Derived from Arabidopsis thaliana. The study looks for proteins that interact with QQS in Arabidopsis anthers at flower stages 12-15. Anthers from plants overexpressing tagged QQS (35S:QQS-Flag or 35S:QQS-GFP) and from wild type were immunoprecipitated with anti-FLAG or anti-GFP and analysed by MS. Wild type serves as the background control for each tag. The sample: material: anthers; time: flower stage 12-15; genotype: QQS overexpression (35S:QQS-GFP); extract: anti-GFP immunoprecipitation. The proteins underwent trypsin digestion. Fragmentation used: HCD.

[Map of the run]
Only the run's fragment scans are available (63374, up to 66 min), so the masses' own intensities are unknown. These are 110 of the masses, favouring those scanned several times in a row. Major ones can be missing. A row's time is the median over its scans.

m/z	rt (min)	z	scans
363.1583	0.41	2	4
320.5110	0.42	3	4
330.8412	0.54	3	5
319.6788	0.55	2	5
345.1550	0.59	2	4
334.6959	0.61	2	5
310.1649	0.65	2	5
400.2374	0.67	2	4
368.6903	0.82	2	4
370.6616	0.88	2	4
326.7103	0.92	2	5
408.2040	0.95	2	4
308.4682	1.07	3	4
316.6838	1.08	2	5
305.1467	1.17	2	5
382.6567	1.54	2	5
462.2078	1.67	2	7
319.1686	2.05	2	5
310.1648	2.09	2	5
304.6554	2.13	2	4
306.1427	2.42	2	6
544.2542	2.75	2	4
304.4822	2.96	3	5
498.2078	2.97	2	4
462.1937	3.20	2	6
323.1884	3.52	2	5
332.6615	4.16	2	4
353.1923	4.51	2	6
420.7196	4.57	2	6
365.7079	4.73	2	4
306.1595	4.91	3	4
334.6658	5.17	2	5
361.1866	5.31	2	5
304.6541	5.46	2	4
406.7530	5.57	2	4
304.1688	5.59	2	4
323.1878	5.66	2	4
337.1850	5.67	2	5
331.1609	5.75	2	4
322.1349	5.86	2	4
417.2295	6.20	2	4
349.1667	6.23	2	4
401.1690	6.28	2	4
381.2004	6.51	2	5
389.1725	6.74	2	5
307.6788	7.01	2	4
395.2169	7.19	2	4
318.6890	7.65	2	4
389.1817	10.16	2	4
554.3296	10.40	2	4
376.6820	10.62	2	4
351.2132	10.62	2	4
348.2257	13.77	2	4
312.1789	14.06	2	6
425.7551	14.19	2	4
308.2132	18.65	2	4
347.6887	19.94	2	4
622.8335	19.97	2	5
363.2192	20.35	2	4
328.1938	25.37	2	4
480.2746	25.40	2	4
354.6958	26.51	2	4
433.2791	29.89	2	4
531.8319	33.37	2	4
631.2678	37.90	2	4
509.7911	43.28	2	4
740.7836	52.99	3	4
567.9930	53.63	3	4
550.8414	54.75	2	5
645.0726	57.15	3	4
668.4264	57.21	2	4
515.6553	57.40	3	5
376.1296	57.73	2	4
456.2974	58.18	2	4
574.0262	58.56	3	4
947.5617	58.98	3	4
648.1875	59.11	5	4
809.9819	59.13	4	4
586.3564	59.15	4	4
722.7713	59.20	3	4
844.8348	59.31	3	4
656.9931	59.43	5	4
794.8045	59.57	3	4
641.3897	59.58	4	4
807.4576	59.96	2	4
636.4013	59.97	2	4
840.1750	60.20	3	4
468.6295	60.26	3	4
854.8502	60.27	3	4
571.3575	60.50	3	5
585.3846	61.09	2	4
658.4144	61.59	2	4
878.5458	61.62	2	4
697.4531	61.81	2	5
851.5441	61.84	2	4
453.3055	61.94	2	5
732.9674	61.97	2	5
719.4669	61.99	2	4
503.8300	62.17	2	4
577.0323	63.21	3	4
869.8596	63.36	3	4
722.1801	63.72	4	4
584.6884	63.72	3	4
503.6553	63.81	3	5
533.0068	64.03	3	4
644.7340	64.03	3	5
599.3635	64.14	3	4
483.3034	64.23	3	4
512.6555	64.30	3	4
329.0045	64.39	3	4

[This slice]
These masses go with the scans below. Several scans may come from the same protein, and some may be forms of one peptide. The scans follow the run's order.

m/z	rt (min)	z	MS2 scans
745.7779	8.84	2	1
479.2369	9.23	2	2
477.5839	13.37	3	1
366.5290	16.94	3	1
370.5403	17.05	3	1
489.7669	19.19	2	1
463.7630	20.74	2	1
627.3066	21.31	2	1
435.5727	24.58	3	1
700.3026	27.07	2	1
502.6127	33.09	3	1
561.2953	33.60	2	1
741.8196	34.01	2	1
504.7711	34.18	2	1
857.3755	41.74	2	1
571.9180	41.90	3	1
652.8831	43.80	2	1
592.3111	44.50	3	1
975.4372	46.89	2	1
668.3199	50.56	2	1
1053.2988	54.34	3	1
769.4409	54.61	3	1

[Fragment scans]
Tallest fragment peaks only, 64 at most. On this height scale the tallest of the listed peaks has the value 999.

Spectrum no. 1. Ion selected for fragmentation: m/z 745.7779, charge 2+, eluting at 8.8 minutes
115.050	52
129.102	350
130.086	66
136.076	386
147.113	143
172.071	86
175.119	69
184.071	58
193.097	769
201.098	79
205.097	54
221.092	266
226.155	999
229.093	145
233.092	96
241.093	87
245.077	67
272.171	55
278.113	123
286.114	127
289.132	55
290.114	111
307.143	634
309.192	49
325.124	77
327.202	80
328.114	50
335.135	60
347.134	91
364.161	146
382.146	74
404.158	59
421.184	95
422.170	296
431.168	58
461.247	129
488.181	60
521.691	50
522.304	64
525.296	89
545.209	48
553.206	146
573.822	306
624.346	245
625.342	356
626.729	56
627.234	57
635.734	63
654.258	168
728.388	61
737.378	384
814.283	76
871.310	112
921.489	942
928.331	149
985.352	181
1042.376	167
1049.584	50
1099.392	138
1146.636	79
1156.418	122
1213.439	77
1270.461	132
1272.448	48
Putative peptide: GYGGGGGGGGC(+57.02)TMDC(+57.02)K (confidence 0.99)
From: Glycine-rich protein (C24_LOCUS18769, A0A5S9XUH5)
Peak annotations:
* 115.050 = GG internal
* 129.102 = y1-H2O
* 130.086 = y1-NH3
* 136.076 = imm Y
* 147.113 = y1
* 172.071 = GGG internal
* 193.097 = a2
* 221.092 = b2
* 229.093 = GGGG internal
* 278.113 = b3
* 289.132 = y2-H2O
* 290.114 = y2-NH3
* 307.143 = y2
* 335.135 = b4
* 404.158 = y3-H2O
* 422.170 = y3
* 431.168 = b6-H2O
* 521.691 = y10 2+
* 545.209 = b8-H2O
* 553.206 = y4
* 626.729 = y14-H2O 2+
* 627.234 = y14-H2O 2+ M+1
* 635.734 = y14 2+
* 654.258 = y5
* 814.283 = y6
* 871.310 = y7
* 928.331 = y8
* 985.352 = y9
* 1042.376 = y10
* 1099.392 = y11
* 1156.418 = y12
* 1213.439 = y13
* 1270.461 = y14

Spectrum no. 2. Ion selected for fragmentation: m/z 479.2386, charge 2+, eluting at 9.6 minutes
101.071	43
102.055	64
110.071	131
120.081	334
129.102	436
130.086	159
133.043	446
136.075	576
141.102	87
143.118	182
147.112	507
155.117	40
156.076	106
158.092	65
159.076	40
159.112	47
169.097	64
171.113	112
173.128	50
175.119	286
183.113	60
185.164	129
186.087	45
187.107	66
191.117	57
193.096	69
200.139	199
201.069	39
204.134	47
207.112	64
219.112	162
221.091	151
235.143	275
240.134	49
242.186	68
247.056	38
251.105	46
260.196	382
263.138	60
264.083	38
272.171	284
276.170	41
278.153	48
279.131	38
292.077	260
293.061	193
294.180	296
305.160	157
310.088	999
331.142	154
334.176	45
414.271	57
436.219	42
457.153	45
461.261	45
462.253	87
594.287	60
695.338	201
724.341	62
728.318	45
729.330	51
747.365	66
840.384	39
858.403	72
Putative peptide: VYTSASAMK (confidence 0.99)
From: tRNA (guanine(26)-N(2))-dimethyltransferase 2 (At3g02320, Q9SRU7) (or a close relative)
Peak annotations:
* 129.102 = y1-H2O
* 130.086 = y1-NH3
* 136.075 = imm Y
* 147.112 = y1
* 235.143 = a2
* 263.138 = b2
* 278.153 = y2
* 436.219 = y4
* 594.287 = y6
* 695.338 = y7
* 840.384 = y8-H2O
* 858.403 = y8

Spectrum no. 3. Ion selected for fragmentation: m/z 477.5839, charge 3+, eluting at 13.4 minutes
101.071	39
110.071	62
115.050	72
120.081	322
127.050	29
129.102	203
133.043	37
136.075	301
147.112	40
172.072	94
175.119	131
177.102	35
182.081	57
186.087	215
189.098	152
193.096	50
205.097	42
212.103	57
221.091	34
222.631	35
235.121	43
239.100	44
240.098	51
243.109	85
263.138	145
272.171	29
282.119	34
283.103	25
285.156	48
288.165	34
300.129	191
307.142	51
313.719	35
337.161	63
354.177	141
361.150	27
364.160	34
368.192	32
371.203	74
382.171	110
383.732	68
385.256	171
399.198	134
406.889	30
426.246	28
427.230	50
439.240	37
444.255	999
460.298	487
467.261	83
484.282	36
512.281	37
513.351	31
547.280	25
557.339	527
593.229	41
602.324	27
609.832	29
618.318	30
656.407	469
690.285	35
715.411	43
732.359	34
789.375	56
Putative peptide: DPHENPDIKPIR (confidence 0.90)
From: ENHANCED DISEASE RESISTANCE protein (DUF1336) (At5g35180, F4JYC1)
Peak annotations:
* 110.071 = imm H
* 175.119 = y1
* 240.098 = b4 2+
* 313.719 = y5 2+
* 385.256 = y3
* 406.889 = y10 3+
* 439.240 = y11 3+
* 513.351 = y4
* 593.229 = b5
* 609.832 = y10 2+
* 690.285 = b6
Probable second peptide in the scan: GGGQVIPTAR (2+), giving b2 115.050, b3 172.072, b4 300.129, b5 399.198, y4 444.255, b6 512.281, y5 557.339, y6 656.407

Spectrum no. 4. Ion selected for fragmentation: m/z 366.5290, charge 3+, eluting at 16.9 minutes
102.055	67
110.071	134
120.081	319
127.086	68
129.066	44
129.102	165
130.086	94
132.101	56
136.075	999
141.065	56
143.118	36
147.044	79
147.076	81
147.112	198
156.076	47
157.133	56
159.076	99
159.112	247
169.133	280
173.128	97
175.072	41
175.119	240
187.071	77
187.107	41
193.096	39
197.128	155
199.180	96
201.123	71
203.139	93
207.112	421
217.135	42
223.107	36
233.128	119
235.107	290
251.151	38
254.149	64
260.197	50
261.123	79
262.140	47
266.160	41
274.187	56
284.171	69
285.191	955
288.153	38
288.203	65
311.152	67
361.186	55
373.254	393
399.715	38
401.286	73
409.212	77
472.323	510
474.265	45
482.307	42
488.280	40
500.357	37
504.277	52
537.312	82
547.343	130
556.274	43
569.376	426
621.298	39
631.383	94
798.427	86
Putative peptide: IGEGGFGPVHK (confidence 0.80) / LGEGGFGPVHK (confidence 0.10)
These differ only by I and L, which have the same mass.
From: Probable leucine-rich repeat receptor-like serine/threonine-protein kinase At3g14840 (LRR-RLK, C0LGN2) (or a close relative)
Peak annotations, taking the likeliest candidate:
* 102.055 = imm E
* 110.071 = imm H
* 120.081 = imm F
* 129.102 = y1-H2O
* 130.086 = y1-NH3
* 143.118 = a2
* 147.112 = y1
* 266.160 = y2-H2O
* 284.171 = y2
* 399.715 = y8 2+
* 537.312 = y5
* 798.427 = y8

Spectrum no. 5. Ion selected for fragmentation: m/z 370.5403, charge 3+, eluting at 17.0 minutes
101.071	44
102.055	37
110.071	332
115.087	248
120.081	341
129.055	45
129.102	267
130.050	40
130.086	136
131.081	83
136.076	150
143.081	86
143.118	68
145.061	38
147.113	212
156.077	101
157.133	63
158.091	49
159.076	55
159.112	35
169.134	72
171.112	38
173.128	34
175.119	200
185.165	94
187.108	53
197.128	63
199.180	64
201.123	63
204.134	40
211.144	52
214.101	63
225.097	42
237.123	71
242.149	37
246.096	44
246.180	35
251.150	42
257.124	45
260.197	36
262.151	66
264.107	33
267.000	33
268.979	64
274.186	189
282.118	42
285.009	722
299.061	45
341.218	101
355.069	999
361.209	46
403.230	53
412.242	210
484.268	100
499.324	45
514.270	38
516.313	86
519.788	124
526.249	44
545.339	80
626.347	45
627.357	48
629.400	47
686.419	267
Putative peptide: AAGSHGLLEVR (confidence 0.99)
From: Protein transport protein SEC23 A (SEC23A, Q84WV4)
Peak annotations:
* 102.055 = imm E
* 110.071 = imm H
* 115.087 = a2
* 143.081 = b2
* 158.091 = y1-NH3
* 175.119 = y1
* 264.107 = GSH-H2O internal
* 274.186 = y2
* 282.118 = GSH internal
* 403.230 = y3
* 412.242 = y7 2+
* 484.268 = y9 2+
* 516.313 = y4
* 519.788 = y10 2+
* 629.400 = y5
* 686.419 = y6

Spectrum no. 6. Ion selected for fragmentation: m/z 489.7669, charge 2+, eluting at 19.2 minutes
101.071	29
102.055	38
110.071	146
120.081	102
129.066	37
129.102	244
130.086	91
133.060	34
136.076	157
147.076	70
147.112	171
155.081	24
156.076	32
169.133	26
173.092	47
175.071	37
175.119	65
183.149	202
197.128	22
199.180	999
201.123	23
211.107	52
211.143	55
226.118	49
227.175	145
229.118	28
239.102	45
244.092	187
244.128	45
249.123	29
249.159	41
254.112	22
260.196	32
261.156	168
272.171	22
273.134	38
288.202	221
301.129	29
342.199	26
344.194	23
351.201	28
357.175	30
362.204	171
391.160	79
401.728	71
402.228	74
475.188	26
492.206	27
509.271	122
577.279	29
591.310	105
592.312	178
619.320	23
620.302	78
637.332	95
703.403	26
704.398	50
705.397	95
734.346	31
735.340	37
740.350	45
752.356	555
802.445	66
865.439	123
Putative peptide: LIDQFTNK (confidence 0.99)
From: Phenylalanine--tRNA ligase, chloroplastic/mitochondrial (At3g58140, Q94K73)
Peak annotations:
* 101.071 = imm Q
* 120.081 = imm F
* 129.102 = y1-H2O
* 130.086 = y1-NH3
* 147.112 = y1
* 199.180 = a2
* 201.123 = ID-CO internal
* 227.175 = b2
* 229.118 = ID internal
* 244.092 = DQ internal
* 244.128 = y2-NH3
* 249.123 = FT internal
* 261.156 = y2
* 342.199 = b3
* 344.194 = y3-H2O
* 357.175 = IDQ internal
* 362.204 = y3
* 391.160 = DQF internal
* 492.206 = DQFT internal
* 509.271 = y4
* 619.320 = y5-H2O
* 620.302 = y5-NH3
* 637.332 = y5
* 734.346 = y6-H2O
* 752.356 = y6
* 865.439 = y7

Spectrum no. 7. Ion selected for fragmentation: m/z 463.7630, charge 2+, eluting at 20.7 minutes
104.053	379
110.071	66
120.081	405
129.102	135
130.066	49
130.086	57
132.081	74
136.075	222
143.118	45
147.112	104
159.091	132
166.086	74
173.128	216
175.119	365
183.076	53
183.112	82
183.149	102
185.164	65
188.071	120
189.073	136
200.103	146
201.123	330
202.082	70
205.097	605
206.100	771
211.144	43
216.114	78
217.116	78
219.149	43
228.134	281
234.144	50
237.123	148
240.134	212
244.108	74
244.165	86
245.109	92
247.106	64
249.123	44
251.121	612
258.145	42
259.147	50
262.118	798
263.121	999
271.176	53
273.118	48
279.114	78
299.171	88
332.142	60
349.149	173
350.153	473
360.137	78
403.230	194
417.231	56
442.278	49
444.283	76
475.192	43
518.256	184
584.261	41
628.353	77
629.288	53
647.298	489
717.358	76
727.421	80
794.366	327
Putative peptide: AQVWVAPR (confidence 0.90)
From: hypothetical protein (AT9943_LOCUS9770, A0A7G2EEM9)
Peak annotations:
* 159.091 = imm W
* 175.119 = y1
* 183.076 = b2-NH3
* 200.103 = b2
* 271.176 = a3
* 299.171 = b3
* 442.278 = y4
* 628.353 = y5
* 727.421 = y6

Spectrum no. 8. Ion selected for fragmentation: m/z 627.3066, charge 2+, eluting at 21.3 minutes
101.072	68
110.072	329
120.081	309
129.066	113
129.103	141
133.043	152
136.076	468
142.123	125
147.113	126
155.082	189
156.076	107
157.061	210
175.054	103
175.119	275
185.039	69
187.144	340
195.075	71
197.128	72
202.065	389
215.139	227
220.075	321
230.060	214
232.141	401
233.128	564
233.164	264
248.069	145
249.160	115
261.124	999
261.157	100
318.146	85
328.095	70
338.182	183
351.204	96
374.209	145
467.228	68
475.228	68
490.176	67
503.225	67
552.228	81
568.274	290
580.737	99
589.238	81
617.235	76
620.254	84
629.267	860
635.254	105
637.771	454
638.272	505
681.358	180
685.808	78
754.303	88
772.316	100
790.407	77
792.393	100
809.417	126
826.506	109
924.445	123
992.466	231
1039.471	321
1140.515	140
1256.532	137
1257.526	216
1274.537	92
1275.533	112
Putative peptide: LTDDQITEYR (confidence 0.99)
From: Calmodulin-like protein 12 (CML12, P25071)
Peak annotations:
* 101.072 = imm Q
* 136.076 = imm Y
* 175.119 = y1
* 187.144 = a2
* 197.128 = b2-H2O
* 215.139 = b2
* 338.182 = y2
* 467.228 = y3
* 568.274 = y4
* 681.358 = y5
* 792.393 = y6-NH3
* 809.417 = y6
* 924.445 = y7
* 1039.471 = y8
* 1140.515 = y9

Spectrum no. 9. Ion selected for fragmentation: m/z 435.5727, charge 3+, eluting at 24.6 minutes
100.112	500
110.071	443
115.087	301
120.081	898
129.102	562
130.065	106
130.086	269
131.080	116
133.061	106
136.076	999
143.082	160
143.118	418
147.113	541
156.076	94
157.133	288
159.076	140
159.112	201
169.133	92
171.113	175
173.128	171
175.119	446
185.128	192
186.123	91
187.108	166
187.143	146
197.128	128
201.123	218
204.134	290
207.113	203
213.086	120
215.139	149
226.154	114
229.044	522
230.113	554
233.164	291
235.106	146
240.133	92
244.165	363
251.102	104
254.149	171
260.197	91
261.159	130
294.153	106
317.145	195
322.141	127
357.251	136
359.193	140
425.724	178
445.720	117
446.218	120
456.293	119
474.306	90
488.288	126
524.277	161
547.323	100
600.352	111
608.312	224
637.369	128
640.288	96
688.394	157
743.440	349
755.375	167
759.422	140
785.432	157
Putative peptide: VSAYVTHGVFPK (confidence 0.99)
From: Ribose-phosphate pyrophosphokinase 4 (PRS4, Q680A5)
Peak annotations:
* 110.071 = imm H
* 120.081 = imm F
* 129.102 = y1-H2O
* 130.086 = y1-NH3
* 136.076 = imm Y
* 147.113 = y1
* 159.112 = a2
* 187.108 = b2
* 226.154 = y2-H2O
* 240.133 = b3-H2O
* 244.165 = y2
* 294.153 = HGV internal
* 322.141 = SAY internal
* 547.323 = y5
* 785.432 = y7

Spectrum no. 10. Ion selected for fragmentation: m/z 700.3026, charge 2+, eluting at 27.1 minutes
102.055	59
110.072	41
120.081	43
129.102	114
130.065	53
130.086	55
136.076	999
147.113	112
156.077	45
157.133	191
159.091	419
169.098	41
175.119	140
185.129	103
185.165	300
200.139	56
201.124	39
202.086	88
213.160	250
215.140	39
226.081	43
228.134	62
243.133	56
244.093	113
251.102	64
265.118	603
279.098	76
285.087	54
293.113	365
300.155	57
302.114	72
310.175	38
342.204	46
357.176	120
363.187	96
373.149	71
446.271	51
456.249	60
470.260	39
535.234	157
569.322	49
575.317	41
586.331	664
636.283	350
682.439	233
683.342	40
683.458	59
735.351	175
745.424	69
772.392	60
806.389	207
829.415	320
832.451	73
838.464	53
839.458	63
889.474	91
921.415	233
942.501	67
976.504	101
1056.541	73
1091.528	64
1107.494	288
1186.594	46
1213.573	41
Putative peptide: YEWDAVTGDSEK (confidence 0.99)
From: ENHANCED DISEASE RESISTANCE protein (DUF1336) (At5g35180, F4JYC1)
Peak annotations:
* 102.055 = imm E
* 129.102 = y1-H2O
* 130.086 = y1-NH3
* 136.076 = imm Y
* 147.113 = y1
* 159.091 = imm W
* 201.124 = VT internal
* 265.118 = a2
* 293.113 = b2
* 302.114 = WD internal
* 363.187 = y3
* 373.149 = WDA internal
* 535.234 = y5
* 636.283 = y6
* 735.351 = y7
* 806.389 = y8
* 921.415 = y9
* 1107.494 = y10
Probable second peptide in the scan: VLENLGADPSNIR (2+), giving y1 175.119, b2 213.160, b3 342.204, y5 586.331, y7 772.392, y8 829.415, y9 942.501, y10 1056.541

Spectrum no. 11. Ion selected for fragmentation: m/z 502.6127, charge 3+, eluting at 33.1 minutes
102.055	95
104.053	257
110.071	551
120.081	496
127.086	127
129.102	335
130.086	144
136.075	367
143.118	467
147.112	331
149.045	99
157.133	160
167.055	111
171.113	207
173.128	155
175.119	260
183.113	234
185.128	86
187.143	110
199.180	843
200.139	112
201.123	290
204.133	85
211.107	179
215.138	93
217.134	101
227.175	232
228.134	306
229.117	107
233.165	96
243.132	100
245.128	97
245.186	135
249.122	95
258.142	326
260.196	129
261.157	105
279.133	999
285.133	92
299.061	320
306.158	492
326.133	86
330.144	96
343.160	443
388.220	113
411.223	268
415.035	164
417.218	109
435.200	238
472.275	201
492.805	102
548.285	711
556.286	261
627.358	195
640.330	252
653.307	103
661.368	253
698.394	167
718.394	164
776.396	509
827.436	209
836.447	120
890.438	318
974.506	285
Putative peptide: IIPAHFEAPINAGR (confidence 0.99)
From: hypothetical protein (AT9943_LOCUS9770, A0A7G2EEM9)
Peak annotations:
* 102.055 = imm E
* 110.071 = imm H
* 120.081 = imm F
* 175.119 = y1
* 199.180 = a2
* 227.175 = b2
* 411.223 = EAPI internal
* 417.218 = y4
* 556.286 = y10 2+
* 627.358 = y6
* 640.330 = y12 2+
* 653.307 = PAHFEA internal
* 698.394 = y7
* 827.436 = y8
* 974.506 = y9
Probable second peptide in the scan: LNDILEMR (2+), giving b2 228.134, y2 306.158, b3 343.160, y3 435.200, y4 548.285, y5 661.368, y6 776.396, y7 890.438

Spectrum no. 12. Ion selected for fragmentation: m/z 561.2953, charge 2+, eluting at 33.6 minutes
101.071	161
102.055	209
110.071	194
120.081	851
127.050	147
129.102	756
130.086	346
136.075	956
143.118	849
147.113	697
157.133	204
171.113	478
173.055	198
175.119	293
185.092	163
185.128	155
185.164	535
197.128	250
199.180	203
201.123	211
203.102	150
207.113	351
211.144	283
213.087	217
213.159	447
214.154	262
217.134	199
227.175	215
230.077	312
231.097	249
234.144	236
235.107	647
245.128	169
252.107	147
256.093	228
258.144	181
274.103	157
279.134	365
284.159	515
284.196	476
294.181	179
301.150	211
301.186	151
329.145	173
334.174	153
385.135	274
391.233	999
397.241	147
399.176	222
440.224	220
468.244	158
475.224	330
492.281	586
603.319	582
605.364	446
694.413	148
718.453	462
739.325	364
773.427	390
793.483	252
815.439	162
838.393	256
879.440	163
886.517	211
Putative peptide: GLLVDQFDSK (confidence 0.95)
From: Patatin (At1g33270, A0A178W4A0)
Peak annotations:
* 101.071 = imm Q
* 120.081 = imm F
* 129.102 = y1-H2O
* 130.086 = y1-NH3
* 143.118 = a2
* 147.113 = y1
* 171.113 = b2
* 234.144 = y2
* 284.196 = b3
* 739.325 = y6
* 838.393 = y7
Probable second peptide in the scan: GDTEIITPFK (2+), giving b2 173.055, b3 274.103, y2 294.181, y3 391.233, y4 492.281, y5 605.364, y6 718.453

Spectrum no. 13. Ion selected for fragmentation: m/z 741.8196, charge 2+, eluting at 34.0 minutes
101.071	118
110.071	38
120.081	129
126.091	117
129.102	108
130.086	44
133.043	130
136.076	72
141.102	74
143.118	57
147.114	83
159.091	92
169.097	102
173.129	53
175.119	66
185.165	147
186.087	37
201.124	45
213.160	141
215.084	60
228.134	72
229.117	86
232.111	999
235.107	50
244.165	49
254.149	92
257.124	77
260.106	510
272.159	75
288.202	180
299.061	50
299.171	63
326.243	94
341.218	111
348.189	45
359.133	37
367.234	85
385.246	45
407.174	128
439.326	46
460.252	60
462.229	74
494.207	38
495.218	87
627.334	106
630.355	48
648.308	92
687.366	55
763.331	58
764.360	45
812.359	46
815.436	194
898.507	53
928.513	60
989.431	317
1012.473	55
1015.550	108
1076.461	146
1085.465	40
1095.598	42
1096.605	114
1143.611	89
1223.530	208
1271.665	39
Putative peptide: C(+57.02)VFSPEDWNGSGK (confidence 0.99)
From: Phenylalanine--tRNA ligase, chloroplastic/mitochondrial (At3g58140, Q94K73)
Peak annotations:
* 120.081 = imm F
* 129.102 = y1-H2O
* 130.086 = y1-NH3
* 133.043 = a1
* 147.114 = y1
* 159.091 = imm W
* 232.111 = a2
* 235.107 = FS internal
* 260.106 = b2
* 348.189 = y4
* 407.174 = b3
* 462.229 = y5
* 494.207 = b4
* 495.218 = y9 2+
* 648.308 = y6
* 763.331 = y7
* 989.431 = y9
* 1076.461 = y10
* 1223.530 = y11

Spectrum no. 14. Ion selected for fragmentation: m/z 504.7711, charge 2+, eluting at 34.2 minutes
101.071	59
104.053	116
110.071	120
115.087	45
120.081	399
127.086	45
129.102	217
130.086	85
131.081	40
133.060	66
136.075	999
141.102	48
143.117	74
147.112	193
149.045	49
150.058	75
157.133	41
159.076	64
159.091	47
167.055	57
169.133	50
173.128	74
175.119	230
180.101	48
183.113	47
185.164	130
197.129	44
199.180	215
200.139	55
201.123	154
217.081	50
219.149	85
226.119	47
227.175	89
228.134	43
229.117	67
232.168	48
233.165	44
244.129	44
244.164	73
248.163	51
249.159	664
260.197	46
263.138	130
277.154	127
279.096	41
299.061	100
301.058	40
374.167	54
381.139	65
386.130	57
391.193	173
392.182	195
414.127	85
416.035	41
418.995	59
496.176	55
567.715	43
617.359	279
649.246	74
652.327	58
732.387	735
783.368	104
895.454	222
Putative peptide: LYDLLSER (confidence 0.98)
From: Kinesin-like protein KIN-13B (KIN13B, Q940Y8)
Peak annotations:
* 136.075 = imm Y
* 173.128 = LS-CO internal
* 175.119 = y1
* 183.113 = LS-H2O internal
* 199.180 = LL-CO internal
* 201.123 = LS internal
* 217.081 = SE internal
* 227.175 = LL internal
* 229.117 = DL internal
* 244.129 = y4-NH3 2+
* 249.159 = a2
* 277.154 = b2
* 279.096 = YD internal
* 374.167 = b3-H2O
* 391.193 = y3
* 392.182 = b3
* 617.359 = y5
* 732.387 = y6
* 895.454 = y7

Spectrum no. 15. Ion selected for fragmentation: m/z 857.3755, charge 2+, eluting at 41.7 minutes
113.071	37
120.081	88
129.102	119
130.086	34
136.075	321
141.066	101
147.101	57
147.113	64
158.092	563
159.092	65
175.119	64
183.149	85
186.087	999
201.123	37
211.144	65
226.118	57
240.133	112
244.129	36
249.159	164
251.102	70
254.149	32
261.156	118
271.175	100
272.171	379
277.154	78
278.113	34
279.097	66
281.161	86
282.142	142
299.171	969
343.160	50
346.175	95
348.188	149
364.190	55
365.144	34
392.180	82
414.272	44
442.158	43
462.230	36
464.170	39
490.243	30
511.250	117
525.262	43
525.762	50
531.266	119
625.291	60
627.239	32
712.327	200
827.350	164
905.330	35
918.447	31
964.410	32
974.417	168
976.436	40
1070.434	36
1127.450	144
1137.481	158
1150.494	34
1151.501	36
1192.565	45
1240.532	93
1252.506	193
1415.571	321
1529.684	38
Putative peptide: NAIYDYFDSNYSNK (confidence 0.99)
From: Phenylalanine--tRNA ligase, chloroplastic/mitochondrial (At3g58140, Q94K73)
Peak annotations:
* 120.081 = imm F
* 129.102 = y1-H2O
* 130.086 = y1-NH3
* 136.075 = imm Y
* 147.113 = y1
* 158.092 = a2
* 186.087 = b2
* 244.129 = y2-NH3
* 249.159 = IY-CO internal
* 251.102 = YS internal
* 261.156 = y2
* 271.175 = a3
* 277.154 = IY internal
* 278.113 = NY internal
* 279.097 = YD internal
* 281.161 = b3-H2O
* 282.142 = b3-NH3
* 299.171 = b3
* 348.188 = y3
* 365.144 = SNY internal
* 392.180 = IYD internal
* 442.158 = YDY internal
* 462.230 = b4
* 511.250 = y4
* 625.291 = y5
* 712.327 = y6
* 827.350 = y7
* 974.417 = y8
* 1137.481 = y9
* 1252.506 = y10
* 1415.571 = y11

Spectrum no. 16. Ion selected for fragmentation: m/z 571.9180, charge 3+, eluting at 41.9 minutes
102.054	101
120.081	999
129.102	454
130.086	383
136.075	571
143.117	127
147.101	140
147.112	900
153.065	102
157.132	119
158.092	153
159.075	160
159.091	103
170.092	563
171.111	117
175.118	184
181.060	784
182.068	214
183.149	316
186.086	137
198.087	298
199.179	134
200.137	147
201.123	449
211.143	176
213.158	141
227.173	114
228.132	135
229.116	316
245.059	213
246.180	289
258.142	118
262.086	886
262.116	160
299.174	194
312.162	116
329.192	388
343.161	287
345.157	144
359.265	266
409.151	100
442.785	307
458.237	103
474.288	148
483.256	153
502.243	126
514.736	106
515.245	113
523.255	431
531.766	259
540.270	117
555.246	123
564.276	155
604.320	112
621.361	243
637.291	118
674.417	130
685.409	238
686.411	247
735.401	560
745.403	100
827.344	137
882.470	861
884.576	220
Same neutral mass as scan 15, in a different charge state and at about the same time. The peaks in common include that scan's b2, b3, y1 and y7.
Putative peptide: NAIYDYFDSNYSNK (confidence 0.90)
From: Phenylalanine--tRNA ligase, chloroplastic/mitochondrial (At3g58140, Q94K73)
Peak annotations:
* 120.081 = imm F
* 129.102 = y1-H2O
* 130.086 = y1-NH3
* 136.075 = imm Y
* 147.112 = y1
* 158.092 = a2
* 186.086 = b2
* 299.174 = b3
* 555.246 = IYDY internal
* 827.344 = y7

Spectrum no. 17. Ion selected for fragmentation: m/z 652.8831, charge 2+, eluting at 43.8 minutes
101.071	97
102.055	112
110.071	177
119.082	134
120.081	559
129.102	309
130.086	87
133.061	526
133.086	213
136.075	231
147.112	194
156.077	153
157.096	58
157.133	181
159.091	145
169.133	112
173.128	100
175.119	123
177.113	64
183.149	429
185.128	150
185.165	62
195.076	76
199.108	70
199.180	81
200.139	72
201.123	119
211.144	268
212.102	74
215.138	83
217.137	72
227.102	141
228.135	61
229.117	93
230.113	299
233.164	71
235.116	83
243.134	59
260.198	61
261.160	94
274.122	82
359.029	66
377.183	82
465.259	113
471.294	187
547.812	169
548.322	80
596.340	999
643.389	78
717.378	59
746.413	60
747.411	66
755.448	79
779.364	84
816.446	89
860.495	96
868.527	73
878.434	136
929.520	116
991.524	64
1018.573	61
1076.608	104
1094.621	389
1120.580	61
Putative peptide: IPPELGNLPNLK (confidence 0.99)
From: Probable leucine-rich repeat receptor-like serine/threonine-protein kinase At3g14840 (LRR-RLK, C0LGN2)
Peak annotations:
* 102.055 = imm E
* 129.102 = y1-H2O
* 130.086 = y1-NH3
* 147.112 = y1
* 183.149 = a2
* 211.144 = b2
* 260.198 = y2
* 471.294 = y4
* 547.812 = y10 2+
* 596.340 = y11 2+
* 755.448 = y7
* 868.527 = y8
* 1076.608 = y10-H2O
* 1094.621 = y10

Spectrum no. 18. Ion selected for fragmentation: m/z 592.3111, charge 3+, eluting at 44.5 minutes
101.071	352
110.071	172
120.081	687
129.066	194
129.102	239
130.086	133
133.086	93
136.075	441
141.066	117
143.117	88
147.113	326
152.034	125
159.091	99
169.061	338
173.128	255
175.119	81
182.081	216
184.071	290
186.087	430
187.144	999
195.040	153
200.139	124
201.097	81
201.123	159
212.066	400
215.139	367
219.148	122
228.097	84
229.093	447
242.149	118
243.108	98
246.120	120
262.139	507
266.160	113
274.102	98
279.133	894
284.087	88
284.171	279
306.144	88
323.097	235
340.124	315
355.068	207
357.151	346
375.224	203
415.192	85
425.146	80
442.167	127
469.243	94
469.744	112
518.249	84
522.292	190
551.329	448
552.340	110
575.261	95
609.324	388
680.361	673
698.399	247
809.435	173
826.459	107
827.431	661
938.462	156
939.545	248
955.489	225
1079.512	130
Putative peptide: GQDGTYTILQFPAVHK (confidence 0.90)
From: ENHANCED DISEASE RESISTANCE protein (DUF1336) (At5g35180, F4JYC1)
Peak annotations:
* 101.071 = imm Q
* 110.071 = imm H
* 120.081 = imm F
* 129.102 = y1-H2O
* 130.086 = y1-NH3
* 136.075 = imm Y
* 147.113 = y1
* 169.061 = b2-NH3
* 186.087 = b2
* 266.160 = y2-H2O
* 274.102 = DGT internal
* 284.087 = b3-NH3
* 284.171 = y2
* 340.124 = b4-H2O
* 551.329 = y5
* 698.399 = y6
* 809.435 = y7-NH3
* 826.459 = y7
* 939.545 = y8

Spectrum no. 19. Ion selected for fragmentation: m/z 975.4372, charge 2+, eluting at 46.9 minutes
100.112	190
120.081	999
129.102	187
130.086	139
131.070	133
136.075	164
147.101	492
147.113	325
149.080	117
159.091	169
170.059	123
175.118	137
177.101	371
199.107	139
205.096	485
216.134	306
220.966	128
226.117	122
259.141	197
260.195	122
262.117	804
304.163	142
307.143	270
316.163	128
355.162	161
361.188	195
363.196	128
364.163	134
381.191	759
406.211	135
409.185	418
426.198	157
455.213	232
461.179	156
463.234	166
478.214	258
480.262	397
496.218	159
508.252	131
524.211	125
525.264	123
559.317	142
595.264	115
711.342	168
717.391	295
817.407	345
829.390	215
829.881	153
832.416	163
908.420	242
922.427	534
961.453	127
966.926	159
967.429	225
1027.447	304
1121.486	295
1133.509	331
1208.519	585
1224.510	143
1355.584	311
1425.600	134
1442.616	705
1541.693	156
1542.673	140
Putative peptide: GFGFVSFSC(+57.02)EDSANNAIK (confidence 0.99)
From: Glycine-rich RNA-binding protein 4, mitochondrial (RBG4, Q9LIS2)
Peak annotations:
* 120.081 = imm F
* 129.102 = y1-H2O
* 130.086 = y1-NH3
* 147.113 = y1
* 177.101 = a2
* 205.096 = b2
* 260.195 = y2
* 262.117 = b3
* 304.163 = GFV internal
* 381.191 = a4
* 409.185 = b4
* 480.262 = a5
* 508.252 = b5
* 559.317 = y5
* 717.391 = y7
* 829.390 = b8
* 832.416 = y8
* 961.453 = y9
* 966.926 = p-NH3 2+
* 967.429 = p-NH3 2+ M+1
* 1121.486 = y10
* 1208.519 = y11
* 1355.584 = y12
* 1425.600 = y13-NH3
* 1442.616 = y13
* 1541.693 = y14

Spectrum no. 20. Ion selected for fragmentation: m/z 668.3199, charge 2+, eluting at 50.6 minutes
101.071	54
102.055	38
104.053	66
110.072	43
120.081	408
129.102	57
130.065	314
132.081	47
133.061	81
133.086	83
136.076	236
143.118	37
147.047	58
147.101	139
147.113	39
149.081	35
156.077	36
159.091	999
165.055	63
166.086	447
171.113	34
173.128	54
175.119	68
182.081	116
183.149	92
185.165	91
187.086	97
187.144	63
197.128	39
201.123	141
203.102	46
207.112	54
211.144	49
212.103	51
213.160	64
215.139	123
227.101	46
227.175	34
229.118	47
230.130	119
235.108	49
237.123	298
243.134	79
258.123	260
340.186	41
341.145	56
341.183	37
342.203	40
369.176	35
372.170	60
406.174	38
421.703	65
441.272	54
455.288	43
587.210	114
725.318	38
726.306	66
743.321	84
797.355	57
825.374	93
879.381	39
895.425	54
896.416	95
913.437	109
Putative peptide: QSGLENNVAWAF (confidence 0.85) / something unlisted (confidence 0.15)
From: Phenylalanine--tRNA ligase, chloroplastic/mitochondrial (At3g58140, Q94K73)
Peak annotations:
* 101.071 = a1
* 102.055 = imm E
* 120.081 = imm F
* 143.118 = GL-CO internal
* 159.091 = imm W
* 166.086 = y1
* 171.113 = GL internal
* 215.139 = LE-CO internal
* 230.130 = AW-CO internal
* 237.123 = y2
* 243.134 = LE internal
* 258.123 = AW internal
* 369.176 = b4-NH3
* 725.318 = b7-H2O
* 726.306 = b7-NH3
* 743.321 = b7
* 825.374 = b8-NH3
* 895.425 = b9-H2O
* 896.416 = b9-NH3
* 913.437 = b9

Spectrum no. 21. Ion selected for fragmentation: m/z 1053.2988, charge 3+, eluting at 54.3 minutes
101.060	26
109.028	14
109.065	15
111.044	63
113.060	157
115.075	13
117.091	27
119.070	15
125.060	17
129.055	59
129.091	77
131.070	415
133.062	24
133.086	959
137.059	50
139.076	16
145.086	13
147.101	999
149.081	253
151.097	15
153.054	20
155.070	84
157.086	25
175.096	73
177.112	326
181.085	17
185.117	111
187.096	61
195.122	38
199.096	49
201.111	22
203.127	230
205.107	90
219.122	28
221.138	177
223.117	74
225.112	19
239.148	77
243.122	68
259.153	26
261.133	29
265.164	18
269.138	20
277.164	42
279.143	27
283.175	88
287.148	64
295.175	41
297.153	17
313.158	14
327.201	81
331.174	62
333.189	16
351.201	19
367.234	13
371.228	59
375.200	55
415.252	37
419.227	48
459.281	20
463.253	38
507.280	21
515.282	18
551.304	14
Putative peptide: no reliable match

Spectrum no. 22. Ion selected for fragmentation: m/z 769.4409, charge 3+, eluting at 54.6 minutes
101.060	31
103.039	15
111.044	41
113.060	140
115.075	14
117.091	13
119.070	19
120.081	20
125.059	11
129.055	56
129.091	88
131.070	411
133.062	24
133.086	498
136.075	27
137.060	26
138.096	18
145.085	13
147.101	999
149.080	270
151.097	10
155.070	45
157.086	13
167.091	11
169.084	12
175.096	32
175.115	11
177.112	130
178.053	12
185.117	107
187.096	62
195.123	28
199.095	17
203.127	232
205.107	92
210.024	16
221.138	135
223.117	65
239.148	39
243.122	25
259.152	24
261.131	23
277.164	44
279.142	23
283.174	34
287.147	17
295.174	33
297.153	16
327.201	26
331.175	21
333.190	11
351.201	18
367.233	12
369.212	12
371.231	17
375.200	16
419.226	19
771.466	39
Putative peptide: unassigned

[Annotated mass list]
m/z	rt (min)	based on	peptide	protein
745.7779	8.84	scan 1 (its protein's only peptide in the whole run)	GYGGGGGGGGC(+57.02)TMDC(+57.02)K	Glycine-rich protein (A0A5S9XUH5) (rests on one peptide)
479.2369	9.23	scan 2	VYTSASAMK	At3g02320 (or a close relative)
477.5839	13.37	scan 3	DPHENPDIKPIR	ENHANCED DISEASE RESISTANCE protein (DUF1336) (F4JYC1)
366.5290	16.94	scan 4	IGEGGFGPVHK (I or L uncertain)	LRR-RLK (or a close relative)
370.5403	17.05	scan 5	AAGSHGLLEVR	SEC23A
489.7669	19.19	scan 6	LIDQFTNK	At3g58140
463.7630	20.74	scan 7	AQVWVAPR	hypothetical protein (A0A7G2EEM9)
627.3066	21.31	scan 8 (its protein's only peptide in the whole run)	LTDDQITEYR	CML12 (rests on one peptide)
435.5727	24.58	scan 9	VSAYVTHGVFPK	PRS4
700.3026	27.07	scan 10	YEWDAVTGDSEK	ENHANCED DISEASE RESISTANCE protein (DUF1336) (F4JYC1)
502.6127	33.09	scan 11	IIPAHFEAPINAGR	hypothetical protein (A0A7G2EEM9)
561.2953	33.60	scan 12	GLLVDQFDSK	Patatin (A0A178W4A0)
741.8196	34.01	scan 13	C(+57.02)VFSPEDWNGSGK	At3g58140
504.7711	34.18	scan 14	LYDLLSER	KIN13B
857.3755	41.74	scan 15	NAIYDYFDSNYSNK	At3g58140
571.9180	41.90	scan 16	NAIYDYFDSNYSNK	At3g58140
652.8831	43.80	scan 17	IPPELGNLPNLK	LRR-RLK
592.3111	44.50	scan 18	GQDGTYTILQFPAVHK	ENHANCED DISEASE RESISTANCE protein (DUF1336) (F4JYC1)
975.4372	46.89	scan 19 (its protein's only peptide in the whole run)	GFGFVSFSC(+57.02)EDSANNAIK	RBG4 (rests on one peptide)
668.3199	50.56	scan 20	QSGLENNVAWAF	At3g58140
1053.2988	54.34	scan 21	unassigned	-
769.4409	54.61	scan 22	unassigned	-

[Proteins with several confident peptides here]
- Scans 3, 10 and 18: 3 peptides of ENHANCED DISEASE RESISTANCE protein (DUF1336) (At5g35180, F4JYC1). These scans cover residues 95-106, 313-324 and 362-377 of its 811 residues.
- Scans 4 and 17: 2 peptides of Probable leucine-rich repeat receptor-like serine/threonine-protein kinase At3g14840 (LRR-RLK, C0LGN2). These scans cover residues 174-185 and 678-688 of its 1020 residues. 1 of the peptides could also come from a close relative.
- Scans 6, 13, 15, 16 and 20: 4 peptides of Phenylalanine--tRNA ligase, chloroplastic/mitochondrial (At3g58140, Q94K73). These scans cover residues 102-115, 204-216, 283-294 and 377-384 of its 429 residues.
- Scans 7 and 11: 2 peptides of hypothetical protein (AT9943_LOCUS9770, A0A7G2EEM9). These scans cover residues 183-190 and 372-385 of its 515 residues.